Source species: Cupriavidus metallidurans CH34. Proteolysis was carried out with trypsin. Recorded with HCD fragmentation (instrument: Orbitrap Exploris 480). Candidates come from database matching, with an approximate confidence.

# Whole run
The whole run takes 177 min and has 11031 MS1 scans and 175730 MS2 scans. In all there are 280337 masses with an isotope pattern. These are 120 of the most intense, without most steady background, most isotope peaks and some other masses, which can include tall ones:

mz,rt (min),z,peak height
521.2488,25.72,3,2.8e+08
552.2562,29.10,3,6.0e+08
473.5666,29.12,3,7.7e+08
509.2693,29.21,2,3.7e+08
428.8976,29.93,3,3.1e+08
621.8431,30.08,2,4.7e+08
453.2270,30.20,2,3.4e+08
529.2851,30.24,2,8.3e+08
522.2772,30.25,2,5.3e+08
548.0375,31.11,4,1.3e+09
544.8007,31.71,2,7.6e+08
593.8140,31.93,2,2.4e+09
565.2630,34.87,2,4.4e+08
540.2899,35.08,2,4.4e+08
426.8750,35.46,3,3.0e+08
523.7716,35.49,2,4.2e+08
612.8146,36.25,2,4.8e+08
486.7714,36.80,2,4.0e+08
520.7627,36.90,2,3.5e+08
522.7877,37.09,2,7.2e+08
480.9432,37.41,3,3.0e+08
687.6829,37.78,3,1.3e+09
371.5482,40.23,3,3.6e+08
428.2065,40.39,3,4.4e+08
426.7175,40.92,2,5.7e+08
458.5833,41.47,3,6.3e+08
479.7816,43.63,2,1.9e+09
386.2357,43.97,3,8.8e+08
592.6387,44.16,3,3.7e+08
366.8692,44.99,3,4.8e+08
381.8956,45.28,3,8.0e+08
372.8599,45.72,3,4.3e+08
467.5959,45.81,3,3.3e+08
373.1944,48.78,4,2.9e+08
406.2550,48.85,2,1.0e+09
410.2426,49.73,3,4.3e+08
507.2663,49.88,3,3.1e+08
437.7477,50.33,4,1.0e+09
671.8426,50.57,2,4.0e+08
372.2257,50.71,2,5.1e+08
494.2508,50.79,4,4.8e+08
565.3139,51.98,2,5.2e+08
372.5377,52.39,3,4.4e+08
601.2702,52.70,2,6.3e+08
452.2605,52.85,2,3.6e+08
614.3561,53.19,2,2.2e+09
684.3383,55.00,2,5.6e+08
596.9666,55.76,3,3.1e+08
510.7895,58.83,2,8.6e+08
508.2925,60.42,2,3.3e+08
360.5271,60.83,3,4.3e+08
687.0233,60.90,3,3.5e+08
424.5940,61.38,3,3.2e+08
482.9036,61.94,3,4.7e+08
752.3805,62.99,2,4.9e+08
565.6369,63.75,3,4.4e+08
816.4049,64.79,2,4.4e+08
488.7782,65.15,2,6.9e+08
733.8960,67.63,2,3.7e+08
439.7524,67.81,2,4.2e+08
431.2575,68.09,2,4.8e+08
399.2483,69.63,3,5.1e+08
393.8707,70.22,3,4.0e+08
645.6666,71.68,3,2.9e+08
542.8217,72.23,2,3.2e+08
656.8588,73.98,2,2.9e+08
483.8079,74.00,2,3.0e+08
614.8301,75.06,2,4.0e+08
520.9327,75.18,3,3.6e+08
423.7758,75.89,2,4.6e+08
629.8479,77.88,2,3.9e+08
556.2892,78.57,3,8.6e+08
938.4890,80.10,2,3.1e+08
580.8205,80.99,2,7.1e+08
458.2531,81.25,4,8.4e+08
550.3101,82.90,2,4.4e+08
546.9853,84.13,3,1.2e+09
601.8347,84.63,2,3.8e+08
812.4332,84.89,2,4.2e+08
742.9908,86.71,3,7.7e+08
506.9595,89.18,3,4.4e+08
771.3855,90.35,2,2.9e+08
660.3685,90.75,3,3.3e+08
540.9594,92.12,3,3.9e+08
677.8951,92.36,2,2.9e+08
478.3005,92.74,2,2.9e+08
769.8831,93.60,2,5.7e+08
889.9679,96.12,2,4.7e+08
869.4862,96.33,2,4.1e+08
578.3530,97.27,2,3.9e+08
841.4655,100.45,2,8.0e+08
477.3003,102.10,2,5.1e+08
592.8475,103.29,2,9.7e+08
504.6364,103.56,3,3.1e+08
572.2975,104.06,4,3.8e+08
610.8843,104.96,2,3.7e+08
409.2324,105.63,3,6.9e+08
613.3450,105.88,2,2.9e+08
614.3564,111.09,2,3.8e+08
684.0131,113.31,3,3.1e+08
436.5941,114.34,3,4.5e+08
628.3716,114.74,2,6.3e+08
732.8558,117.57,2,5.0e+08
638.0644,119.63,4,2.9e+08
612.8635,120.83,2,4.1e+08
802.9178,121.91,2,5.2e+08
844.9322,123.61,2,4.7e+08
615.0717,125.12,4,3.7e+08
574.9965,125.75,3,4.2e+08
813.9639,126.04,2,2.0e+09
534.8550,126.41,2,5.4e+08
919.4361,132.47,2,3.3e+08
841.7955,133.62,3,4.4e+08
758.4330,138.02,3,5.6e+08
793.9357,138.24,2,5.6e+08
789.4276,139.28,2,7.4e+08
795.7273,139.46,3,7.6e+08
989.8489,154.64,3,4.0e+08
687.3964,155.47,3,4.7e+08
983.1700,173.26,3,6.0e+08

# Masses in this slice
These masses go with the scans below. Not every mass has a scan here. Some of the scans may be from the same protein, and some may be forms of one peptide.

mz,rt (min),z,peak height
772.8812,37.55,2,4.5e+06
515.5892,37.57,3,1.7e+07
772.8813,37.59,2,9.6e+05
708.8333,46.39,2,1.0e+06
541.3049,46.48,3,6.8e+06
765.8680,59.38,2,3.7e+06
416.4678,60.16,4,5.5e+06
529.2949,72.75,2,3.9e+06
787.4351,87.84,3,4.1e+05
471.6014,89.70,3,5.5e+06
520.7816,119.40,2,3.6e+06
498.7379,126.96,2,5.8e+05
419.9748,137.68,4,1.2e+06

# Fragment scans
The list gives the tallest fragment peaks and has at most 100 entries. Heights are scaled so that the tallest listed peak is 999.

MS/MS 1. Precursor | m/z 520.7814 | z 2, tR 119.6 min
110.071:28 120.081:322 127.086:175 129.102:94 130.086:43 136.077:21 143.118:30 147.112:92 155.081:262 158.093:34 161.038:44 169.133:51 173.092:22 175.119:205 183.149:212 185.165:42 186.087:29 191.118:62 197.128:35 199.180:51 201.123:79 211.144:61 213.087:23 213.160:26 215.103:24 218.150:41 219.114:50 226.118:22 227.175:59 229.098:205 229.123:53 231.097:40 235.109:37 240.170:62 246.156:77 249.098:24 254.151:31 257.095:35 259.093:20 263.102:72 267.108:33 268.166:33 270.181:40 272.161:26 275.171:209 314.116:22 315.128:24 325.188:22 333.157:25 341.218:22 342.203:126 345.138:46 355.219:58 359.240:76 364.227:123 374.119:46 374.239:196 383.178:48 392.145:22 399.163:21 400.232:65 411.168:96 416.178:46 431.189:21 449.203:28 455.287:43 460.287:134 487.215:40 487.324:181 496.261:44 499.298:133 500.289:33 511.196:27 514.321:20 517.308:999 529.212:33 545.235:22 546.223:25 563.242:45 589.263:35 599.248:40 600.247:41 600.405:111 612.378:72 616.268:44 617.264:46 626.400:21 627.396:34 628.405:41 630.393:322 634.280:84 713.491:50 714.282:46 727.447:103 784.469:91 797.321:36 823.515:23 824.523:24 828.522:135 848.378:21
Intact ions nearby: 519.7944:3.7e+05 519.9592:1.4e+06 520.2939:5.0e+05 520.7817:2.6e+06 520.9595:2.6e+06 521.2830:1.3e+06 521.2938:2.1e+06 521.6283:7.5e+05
Annotated peaks:
175.119: y1
246.156: y2
359.240: y3
460.287: y4
517.308: y5
630.393: y6
727.447: y7
364.227: y7²⁺
784.469: y8
257.095: b2
314.116: b3
411.168: b4
158.093: y1-NH3
499.298: y5-H2O
612.378: y6-H2O
355.219: y7-H2O²⁺
229.098: a2
254.151: int(LGT-H2O)
268.166: int(IGP)
272.161: int(LGT)
325.188: int(GPLG)
Best hit: C[Pyro-carbamidomethyl]IGPLGTLAR
Estimated probability: 75%

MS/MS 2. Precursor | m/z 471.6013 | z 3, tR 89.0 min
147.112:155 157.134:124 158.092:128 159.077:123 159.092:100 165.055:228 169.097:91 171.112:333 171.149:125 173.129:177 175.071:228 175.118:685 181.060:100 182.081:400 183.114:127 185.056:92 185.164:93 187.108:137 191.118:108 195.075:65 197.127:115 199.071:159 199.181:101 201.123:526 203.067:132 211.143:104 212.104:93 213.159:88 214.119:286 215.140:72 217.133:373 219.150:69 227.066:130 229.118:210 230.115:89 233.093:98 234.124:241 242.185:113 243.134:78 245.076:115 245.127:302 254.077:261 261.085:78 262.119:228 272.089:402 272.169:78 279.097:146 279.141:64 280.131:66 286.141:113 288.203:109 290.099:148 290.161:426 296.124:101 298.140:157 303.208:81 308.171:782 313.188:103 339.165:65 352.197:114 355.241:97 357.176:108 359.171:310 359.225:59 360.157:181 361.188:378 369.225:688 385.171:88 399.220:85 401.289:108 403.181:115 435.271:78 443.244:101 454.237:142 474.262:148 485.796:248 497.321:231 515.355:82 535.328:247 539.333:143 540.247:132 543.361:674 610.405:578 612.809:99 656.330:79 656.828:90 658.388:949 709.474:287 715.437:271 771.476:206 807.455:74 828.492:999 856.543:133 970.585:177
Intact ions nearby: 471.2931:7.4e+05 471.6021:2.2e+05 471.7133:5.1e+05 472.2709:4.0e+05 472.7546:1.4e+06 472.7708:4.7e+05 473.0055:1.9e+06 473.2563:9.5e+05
Annotated peaks:
175.118: y1
272.169: y2
369.225: y3
497.321: y4
610.405: y5
709.474: y6
355.241: y6²⁺
856.543: y7
970.585: y8
485.796: y8²⁺
535.328: y9²⁺
245.076: b2
158.092: y1-NH3
352.197: y3-NH3
227.066: b2-H2O
313.188: int(VVN)
361.188: int(VNF)
Best hit: EDVVNFVLKPPR
Estimated probability: 99%
Probably mixed in: LGLDAAILR [z=2] - b2 171.112, y2 288.203, y3 401.289, y5 543.361, y6 658.388, y7 771.476, y8 828.492

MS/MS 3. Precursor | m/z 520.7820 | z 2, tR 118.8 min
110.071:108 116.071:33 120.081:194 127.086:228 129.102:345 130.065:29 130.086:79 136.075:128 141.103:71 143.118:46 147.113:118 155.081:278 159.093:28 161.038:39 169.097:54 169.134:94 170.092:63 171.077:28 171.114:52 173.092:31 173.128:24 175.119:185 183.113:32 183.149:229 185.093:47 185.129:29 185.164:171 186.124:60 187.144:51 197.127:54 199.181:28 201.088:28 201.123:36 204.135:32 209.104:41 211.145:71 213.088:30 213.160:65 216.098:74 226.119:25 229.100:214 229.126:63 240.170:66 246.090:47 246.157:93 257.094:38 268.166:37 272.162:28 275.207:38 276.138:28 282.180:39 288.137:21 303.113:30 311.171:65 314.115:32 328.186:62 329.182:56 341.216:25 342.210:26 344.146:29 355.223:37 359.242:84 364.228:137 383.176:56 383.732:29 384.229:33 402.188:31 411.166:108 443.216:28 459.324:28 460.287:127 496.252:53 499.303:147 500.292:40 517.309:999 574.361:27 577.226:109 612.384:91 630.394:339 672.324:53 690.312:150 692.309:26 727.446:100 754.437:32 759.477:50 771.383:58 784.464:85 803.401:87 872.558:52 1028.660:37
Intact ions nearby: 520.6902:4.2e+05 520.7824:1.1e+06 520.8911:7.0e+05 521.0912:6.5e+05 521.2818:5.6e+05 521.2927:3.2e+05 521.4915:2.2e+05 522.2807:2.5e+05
Annotated peaks:
175.119: y1
246.157: y2
359.242: y3
460.287: y4
517.309: y5
630.394: y6
727.446: y7
364.228: y7²⁺
784.464: y8
257.094: b2
314.115: b3
411.166: b4
229.126: y2-NH3
342.210: y3-NH3
499.303: y5-H2O
500.292: y5-NH3
612.384: y6-H2O
355.223: y7-H2O²⁺
383.732: y8-H2O²⁺
384.229: y8-NH3²⁺
229.100: a2
383.176: a4
268.166: int(IGP)
272.162: int(LGT)
Best hit: C[Pyro-carbamidomethyl]IGPLGTLAR
Estimated probability: 75%

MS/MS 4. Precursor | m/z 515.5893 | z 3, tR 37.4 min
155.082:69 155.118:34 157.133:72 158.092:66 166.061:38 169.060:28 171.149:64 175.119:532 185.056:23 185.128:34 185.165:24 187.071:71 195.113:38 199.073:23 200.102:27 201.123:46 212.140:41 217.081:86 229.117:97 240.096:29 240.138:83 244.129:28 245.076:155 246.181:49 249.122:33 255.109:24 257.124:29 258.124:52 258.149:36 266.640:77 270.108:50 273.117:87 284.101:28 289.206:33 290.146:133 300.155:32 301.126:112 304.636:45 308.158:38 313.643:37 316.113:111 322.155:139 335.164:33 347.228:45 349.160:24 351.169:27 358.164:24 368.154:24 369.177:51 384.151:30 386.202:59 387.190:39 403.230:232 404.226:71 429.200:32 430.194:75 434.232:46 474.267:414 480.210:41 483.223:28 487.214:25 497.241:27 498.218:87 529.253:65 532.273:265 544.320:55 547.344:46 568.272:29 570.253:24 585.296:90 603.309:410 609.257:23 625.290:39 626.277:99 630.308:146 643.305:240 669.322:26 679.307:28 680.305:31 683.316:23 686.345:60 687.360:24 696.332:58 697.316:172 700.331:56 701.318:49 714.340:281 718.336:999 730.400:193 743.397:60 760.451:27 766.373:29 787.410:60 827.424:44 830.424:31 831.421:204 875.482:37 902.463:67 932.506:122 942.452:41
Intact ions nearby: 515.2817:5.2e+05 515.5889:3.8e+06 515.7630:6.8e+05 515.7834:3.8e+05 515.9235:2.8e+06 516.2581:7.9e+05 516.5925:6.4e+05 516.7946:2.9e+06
Annotated peaks:
175.119: y1
290.146: y2
403.230: y3
474.267: y4
603.309: y5
718.336: y6
831.421: y7
902.463: y8
387.190: b3
258.124: b4²⁺
643.305: b5
322.155: b5²⁺
714.340: b6
827.424: b7
942.452: b8
158.092: y1-NH3
273.117: y2-NH3
386.202: y3-NH3
585.296: y5-H2O
700.331: y6-H2O
369.177: b3-H2O
498.218: b4-NH3
249.122: b4-H2O²⁺
625.290: b5-H2O
626.277: b5-NH3
313.643: b5-NH3²⁺
696.332: b6-H2O
697.316: b6-NH3
349.160: b6-NH3²⁺
686.345: a6
157.133: int(AI-CO)
185.128: int(AI)
200.102: int(QA)
201.123: int(ID-CO)
217.081: int(DE-CO)
229.117: int(ID)
245.076: int(DE)
257.124: int(QQ)
300.155: int(AID)
316.113: int(DEA)
429.200: int(AIDE)
Best hit: KEEQQAIDEAIDR
Estimated probability: 99%

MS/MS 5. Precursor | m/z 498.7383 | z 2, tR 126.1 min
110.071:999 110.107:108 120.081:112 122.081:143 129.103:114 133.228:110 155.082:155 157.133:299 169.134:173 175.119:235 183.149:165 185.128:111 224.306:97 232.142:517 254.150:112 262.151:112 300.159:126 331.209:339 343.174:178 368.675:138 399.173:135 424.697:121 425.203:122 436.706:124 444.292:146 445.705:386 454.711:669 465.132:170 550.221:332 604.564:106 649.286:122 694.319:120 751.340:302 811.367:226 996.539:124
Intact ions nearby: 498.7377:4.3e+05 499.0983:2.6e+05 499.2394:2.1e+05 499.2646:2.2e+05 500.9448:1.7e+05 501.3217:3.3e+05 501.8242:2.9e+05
Annotated peaks: none made
Best hit: unknown

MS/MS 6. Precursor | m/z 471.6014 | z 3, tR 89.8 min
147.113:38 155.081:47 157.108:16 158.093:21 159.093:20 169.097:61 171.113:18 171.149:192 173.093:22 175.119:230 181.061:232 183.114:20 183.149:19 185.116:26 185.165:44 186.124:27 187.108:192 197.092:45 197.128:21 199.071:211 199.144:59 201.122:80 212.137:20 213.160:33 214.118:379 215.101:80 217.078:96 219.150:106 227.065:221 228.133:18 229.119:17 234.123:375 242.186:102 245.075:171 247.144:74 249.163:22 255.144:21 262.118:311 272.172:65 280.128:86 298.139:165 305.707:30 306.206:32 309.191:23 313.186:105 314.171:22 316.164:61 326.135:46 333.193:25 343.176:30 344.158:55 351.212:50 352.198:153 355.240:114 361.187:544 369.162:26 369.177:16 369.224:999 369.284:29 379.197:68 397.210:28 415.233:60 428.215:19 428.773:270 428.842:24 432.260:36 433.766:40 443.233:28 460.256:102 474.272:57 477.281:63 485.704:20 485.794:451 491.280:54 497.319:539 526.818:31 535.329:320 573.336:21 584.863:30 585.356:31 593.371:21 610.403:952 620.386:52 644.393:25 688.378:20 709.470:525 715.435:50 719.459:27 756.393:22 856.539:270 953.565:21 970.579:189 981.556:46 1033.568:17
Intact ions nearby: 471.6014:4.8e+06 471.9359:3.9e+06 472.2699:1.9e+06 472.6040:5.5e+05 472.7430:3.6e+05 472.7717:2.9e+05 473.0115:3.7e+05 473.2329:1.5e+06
The same precursor as scan 2. The peaks in common include scan 2's y4, y5, y6, y6²⁺, y7, y8, y8²⁺ and y9²⁺.
Annotated peaks:
175.119: y1
272.172: y2
369.224: y3
185.116: y3²⁺
497.319: y4
249.163: y4²⁺
610.403: y5
305.707: y5²⁺
709.470: y6
355.240: y6²⁺
856.539: y7
428.773: y7²⁺
970.579: y8
485.794: y8²⁺
535.329: y9²⁺
584.863: y10²⁺
245.075: b2
157.108: y1-H2O
158.093: y1-NH3
255.144: y2-NH3
351.212: y3-H2O
352.198: y3-NH3
593.371: y5-NH3
477.281: y8-NH3²⁺
526.818: y9-NH3²⁺
227.065: b2-H2O
326.135: b3-H2O
217.078: a2
171.149: int(VV-CO)
185.165: int(VL-CO)
186.124: int(VN-CO)
187.108: int(DV-CO)
199.144: int(VV)
213.160: int(VL)
214.118: int(VN)
215.101: int(DV)
219.150: int(FV-CO)
234.123: int(NF-CO)
242.186: int(LK)
247.144: int(FV)
262.118: int(NF)
313.186: int(VVN)
314.171: int(DVV)
361.187: int(VNF)
428.215: int(DVVN)
460.256: int(VVNF)
474.272: int(NFVL)
Best hit: EDVVNFVLKPPR
Estimated probability: 99%

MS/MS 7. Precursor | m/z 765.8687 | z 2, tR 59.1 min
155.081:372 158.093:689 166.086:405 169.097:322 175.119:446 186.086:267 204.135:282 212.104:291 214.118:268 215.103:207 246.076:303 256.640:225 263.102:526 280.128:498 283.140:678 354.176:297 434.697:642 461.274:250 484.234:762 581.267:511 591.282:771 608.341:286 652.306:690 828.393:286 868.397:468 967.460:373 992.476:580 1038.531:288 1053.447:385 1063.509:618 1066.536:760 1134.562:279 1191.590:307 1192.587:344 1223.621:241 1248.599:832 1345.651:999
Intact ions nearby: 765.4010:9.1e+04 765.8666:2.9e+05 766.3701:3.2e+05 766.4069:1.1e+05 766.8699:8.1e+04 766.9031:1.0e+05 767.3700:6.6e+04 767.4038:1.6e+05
Annotated peaks:
166.086: y1
280.128: y2
992.476: y9
1063.509: y10
1134.562: y11
1191.590: y12
1248.599: y13
1345.651: y14
186.086: b2
283.140: b3
263.102: y2-NH3
158.093: a2
212.104: int(PGG)
354.176: int(PGGAA)
1192.587: y12 M+1
Best hit: NAPGGAAGGREDVVNF
Estimated probability: 99%

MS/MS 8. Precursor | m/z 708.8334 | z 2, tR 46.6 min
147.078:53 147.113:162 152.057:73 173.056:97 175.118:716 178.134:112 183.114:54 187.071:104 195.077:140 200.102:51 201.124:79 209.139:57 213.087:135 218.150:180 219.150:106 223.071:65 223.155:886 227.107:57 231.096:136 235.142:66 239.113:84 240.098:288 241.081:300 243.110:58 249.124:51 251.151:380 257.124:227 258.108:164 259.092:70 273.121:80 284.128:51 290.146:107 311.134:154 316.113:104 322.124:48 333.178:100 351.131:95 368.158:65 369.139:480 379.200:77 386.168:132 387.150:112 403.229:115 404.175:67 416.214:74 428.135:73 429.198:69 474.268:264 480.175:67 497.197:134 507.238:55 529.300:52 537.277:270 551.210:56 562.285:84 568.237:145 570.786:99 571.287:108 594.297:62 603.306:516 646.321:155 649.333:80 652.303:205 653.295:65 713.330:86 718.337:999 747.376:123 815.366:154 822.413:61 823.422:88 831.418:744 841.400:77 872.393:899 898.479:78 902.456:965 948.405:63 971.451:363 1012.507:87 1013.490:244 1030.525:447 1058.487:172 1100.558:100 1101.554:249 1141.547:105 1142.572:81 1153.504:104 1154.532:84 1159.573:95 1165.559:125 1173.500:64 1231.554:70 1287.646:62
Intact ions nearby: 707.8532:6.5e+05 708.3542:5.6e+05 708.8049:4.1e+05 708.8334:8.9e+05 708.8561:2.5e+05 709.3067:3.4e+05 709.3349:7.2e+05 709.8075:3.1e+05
Against scan 4, the neutral mass is about 128.09 Da lighter. The peaks in common include that scan's y1, y2, y3, y4, y5, y6, y7 and y8. Shifted by that mass: scan 4's b3 to 259.092 (b2 here).
Annotated peaks:
175.118: y1
290.146: y2
403.229: y3
474.268: y4
603.306: y5
718.337: y6
831.418: y7
416.214: y7²⁺
902.456: y8
1030.525: y9
259.092: b2
387.150: b3
273.121: y2-NH3
1012.507: y9-H2O
1013.490: y9-NH3
1141.547: y10-NH3
570.786: y10-H2O²⁺
241.081: b2-H2O
369.139: b3-H2O
497.197: b4-H2O
568.237: b5-H2O
231.096: a2
200.102: int(QA)
240.098: int(EQ-H2O)
257.124: int(QQ)
258.108: int(EQ)
316.113: int(DEA)
368.158: int(EQQ-H2O)
386.168: int(EQQ)
429.198: int(AIDE)
571.287: y10-H2O²⁺ M+1
Best hit: EEQQAIDEAIDR
Estimated probability: 99%

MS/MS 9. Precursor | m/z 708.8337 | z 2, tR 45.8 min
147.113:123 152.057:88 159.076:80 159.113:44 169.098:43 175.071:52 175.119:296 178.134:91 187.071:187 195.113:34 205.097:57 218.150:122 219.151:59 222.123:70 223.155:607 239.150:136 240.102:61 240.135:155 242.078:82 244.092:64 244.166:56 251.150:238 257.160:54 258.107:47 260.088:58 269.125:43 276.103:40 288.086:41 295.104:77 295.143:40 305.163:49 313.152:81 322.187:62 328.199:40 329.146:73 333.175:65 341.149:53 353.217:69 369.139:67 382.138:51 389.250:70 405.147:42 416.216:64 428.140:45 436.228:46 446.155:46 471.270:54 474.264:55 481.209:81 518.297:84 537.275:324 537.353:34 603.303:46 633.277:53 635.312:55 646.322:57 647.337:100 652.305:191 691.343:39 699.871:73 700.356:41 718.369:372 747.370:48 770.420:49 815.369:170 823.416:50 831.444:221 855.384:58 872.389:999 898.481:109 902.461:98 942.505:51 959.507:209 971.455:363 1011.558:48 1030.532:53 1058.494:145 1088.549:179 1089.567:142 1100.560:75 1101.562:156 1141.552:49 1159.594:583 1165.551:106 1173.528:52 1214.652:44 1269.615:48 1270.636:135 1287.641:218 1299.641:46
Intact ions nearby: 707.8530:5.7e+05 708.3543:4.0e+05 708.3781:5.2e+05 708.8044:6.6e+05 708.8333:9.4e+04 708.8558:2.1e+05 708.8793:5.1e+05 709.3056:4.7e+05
The same precursor as scan 8. The peaks in common include that scan's y1, y4, y5, y7²⁺, y8 and y9.
Annotated peaks:
175.119: y1
474.264: y4
603.303: y5
416.216: y7²⁺
902.461: y8
1030.532: y9
1287.641: y11
1141.552: y10-NH3
1269.615: y11-H2O
635.312: y11-H2O²⁺
369.139: b3-H2O
Best hit: EEQQAIDEAIDR
Estimated probability: 90%

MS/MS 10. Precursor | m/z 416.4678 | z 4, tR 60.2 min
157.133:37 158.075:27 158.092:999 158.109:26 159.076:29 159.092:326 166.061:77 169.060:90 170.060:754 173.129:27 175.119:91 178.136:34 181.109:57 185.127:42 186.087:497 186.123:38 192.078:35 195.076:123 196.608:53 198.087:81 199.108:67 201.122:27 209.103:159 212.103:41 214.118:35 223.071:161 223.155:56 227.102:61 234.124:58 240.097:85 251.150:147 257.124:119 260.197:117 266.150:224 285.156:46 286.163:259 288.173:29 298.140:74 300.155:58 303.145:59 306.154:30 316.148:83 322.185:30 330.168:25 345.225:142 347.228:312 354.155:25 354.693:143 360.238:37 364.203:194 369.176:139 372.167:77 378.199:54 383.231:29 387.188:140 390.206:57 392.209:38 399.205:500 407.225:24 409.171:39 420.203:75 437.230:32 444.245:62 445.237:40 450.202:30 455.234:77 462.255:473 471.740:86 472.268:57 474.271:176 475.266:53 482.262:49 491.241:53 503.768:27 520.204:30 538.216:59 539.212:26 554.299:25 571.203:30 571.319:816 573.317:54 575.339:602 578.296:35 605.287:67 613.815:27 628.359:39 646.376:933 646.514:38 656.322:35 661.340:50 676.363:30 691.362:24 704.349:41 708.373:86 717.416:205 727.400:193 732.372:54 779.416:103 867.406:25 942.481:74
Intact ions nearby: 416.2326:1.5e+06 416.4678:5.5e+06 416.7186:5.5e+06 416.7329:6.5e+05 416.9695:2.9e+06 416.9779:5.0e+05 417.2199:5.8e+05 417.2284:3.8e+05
Annotated peaks:
175.119: y1
345.225: y3
474.271: y4
571.319: y5
286.163: y5²⁺
708.373: y6
354.693: y6²⁺
779.416: y7
390.206: y7²⁺
942.481: y8
471.740: y8²⁺
578.296: y10²⁺
613.815: y11²⁺
455.234: y12³⁺
437.230: b3
158.092: y1-NH3
554.299: y5-NH3
691.362: y6-NH3
605.287: b5-NH3
303.145: b5-NH3²⁺
704.349: b6-NH3
867.406: b7-NH3
285.156: int(ANV)
300.155: int(ELG)
306.154: int(AHP)
322.185: int(LHA)
372.167: int(YAH)
159.092: imm W
Best hit: WLHANVYAHPELGR
Estimated probability: 99%

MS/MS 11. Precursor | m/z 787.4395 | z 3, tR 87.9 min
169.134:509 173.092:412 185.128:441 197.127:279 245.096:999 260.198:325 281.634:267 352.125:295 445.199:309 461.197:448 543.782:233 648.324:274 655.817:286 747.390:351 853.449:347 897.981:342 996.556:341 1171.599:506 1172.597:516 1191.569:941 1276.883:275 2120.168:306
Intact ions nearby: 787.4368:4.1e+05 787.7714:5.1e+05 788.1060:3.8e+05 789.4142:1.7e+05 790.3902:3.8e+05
Annotated peaks: none made
Best hit: unidentified

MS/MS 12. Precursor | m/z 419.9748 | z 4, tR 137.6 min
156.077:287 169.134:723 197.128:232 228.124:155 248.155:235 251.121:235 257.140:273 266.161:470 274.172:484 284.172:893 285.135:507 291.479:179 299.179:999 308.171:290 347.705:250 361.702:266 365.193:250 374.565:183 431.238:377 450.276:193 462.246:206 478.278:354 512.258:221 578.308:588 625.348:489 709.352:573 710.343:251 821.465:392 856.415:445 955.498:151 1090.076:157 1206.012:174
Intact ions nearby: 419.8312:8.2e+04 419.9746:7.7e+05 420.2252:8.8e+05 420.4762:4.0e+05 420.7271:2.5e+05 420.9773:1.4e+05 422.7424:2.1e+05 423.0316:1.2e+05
Annotated peaks:
284.172: y2
431.238: y3
578.308: y4
709.352: y5
856.415: y6
955.498: y7
228.124: b4²⁺
512.258: b5
625.348: b6
361.702: b7²⁺
821.465: b8
266.161: y2-H2O
308.171: int(GLH)
365.193: int(GLHG)
Best hit: FGLHGIPVFMFFHK
Estimated probability: 99%

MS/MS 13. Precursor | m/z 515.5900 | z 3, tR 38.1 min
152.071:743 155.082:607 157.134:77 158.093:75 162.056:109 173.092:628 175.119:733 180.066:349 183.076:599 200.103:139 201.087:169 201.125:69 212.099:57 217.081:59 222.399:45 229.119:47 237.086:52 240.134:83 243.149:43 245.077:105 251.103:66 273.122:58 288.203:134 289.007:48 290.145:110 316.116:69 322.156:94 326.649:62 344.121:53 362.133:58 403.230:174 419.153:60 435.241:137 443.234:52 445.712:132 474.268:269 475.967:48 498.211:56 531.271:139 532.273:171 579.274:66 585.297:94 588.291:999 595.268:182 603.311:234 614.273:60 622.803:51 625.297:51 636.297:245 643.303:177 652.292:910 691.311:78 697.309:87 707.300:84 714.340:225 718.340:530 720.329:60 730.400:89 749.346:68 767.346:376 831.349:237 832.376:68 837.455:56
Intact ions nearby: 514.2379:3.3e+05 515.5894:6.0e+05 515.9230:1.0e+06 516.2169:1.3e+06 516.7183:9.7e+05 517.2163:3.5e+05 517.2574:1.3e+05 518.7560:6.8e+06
Same precursor as scan 4. Recurring here: scan 4's b5²⁺, b6, y1, y2, y3, y4, y5 and y6.
Annotated peaks:
175.119: y1
290.145: y2
403.230: y3
474.268: y4
603.311: y5
718.340: y6
643.303: b5
322.156: b5²⁺
714.340: b6
158.093: y1-NH3
273.122: y2-NH3
585.297: y5-H2O
240.134: b2-H2O
625.297: b5-H2O
697.309: b6-NH3
316.116: int(DEA)
Best hit: KEEQQAIDEAIDR
Estimated probability: 99%

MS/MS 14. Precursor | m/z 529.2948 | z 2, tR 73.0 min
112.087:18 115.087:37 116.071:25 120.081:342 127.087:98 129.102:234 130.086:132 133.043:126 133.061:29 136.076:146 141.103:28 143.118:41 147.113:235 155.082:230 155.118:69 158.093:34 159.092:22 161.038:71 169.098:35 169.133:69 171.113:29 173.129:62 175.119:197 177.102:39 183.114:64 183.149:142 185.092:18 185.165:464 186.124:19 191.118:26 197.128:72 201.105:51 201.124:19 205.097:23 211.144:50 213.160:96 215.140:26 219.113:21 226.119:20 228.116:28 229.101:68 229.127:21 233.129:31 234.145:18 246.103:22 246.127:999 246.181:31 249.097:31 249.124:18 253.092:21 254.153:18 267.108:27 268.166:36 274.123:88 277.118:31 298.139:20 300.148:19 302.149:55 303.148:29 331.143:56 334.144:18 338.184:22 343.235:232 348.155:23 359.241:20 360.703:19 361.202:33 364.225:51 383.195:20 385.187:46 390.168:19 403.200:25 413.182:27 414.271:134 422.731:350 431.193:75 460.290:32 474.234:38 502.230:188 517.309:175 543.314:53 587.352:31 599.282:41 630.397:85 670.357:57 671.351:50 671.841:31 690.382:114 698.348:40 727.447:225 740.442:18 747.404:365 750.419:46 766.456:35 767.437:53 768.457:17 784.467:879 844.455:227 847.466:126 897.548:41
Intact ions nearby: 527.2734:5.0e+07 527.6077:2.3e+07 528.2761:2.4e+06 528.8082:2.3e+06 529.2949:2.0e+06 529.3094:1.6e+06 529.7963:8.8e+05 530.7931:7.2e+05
Annotated peaks:
175.119: y1
359.241: y3
460.290: y4
517.309: y5
630.397: y6
727.447: y7
364.225: y7²⁺
784.467: y8
897.548: y9
274.123: b2
331.143: b3
158.093: y1-NH3
229.127: y2-NH3
766.456: y8-H2O
767.437: y8-NH3
133.043: a1
246.127: a2
303.148: a3
268.166: int(IGP)
112.087: imm R-NH3
Best hit: C[Carbamidomethyl]IGPLGTLAR
Estimated probability: 99%
Probably mixed in: LVPGFEAPVK [z=2] - y1 147.113, b2 213.160, y2 246.181, y3 343.235, y4 414.271, y5 543.314, y6 690.382, y7 747.404, y8 844.455

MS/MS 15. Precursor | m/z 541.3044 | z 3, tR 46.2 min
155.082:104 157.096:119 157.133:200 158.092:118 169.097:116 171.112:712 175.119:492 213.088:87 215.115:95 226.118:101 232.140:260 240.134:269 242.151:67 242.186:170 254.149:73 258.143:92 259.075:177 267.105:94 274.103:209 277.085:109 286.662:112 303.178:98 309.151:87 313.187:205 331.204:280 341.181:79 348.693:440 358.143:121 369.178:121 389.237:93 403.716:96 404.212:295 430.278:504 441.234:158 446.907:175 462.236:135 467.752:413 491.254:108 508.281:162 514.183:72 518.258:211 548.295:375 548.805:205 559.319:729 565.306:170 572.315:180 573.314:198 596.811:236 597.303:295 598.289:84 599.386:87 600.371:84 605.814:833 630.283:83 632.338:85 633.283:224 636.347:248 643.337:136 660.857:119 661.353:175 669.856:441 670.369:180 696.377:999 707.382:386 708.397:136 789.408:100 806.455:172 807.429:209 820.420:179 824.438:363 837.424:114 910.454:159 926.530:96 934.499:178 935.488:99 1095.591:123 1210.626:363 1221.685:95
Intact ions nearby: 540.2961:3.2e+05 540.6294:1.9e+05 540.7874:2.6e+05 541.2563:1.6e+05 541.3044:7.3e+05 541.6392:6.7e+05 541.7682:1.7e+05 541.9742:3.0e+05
Annotated peaks:
175.119: y1
430.278: y4
1095.591: y10
548.295: y10²⁺
242.186: b2
632.338: b12²⁺
158.092: y1-NH3
491.254: y9-NH3²⁺
Best hit: KIGDLPPAERDAALR
Estimated probability: 40%

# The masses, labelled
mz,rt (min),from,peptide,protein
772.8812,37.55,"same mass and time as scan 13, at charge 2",KEEQQAIDEAIDR,pth
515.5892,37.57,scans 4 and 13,KEEQQAIDEAIDR,pth
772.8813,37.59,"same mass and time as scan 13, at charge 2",KEEQQAIDEAIDR,pth
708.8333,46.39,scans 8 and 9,EEQQAIDEAIDR,pth
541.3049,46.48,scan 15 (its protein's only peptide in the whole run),KIGDLPPAERDAALR (only a guess),"Zinc protease protein (Q1LIK4), if the peptide is right (rests on one peptide)"
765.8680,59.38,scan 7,NAPGGAAGGREDVVNF,pth
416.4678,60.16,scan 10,WLHANVYAHPELGR,Thioredoxin domain-containing protein (Q1LPN5)
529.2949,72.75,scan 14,C[Carbamidomethyl]IGPLGTLAR,pth
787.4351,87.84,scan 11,unassigned,-
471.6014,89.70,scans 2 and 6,EDVVNFVLKPPR,pth
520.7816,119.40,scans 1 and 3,C[Pyro-carbamidomethyl]IGPLGTLAR (uncertain),"pth, if the peptide is right"
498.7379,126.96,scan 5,unassigned,-
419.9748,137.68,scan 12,FGLHGIPVFMFFHK,Thioredoxin domain-containing protein (Q1LPN5)

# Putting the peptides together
- Scans 2, 4, 6, 7, 8, 9, 13 and 14: 5 peptides of Peptidyl-tRNA hydrolase (pth, Q1LRQ3). These scans cover residues 140-184 of its 198 residues. Scans 1 and 3 may belong here too.
- Scans 10 and 12: 2 peptides of Thioredoxin domain-containing protein (Rmet_1005, Q1LPN5). These scans cover residues 72-85 and 87-100 of its 134 residues.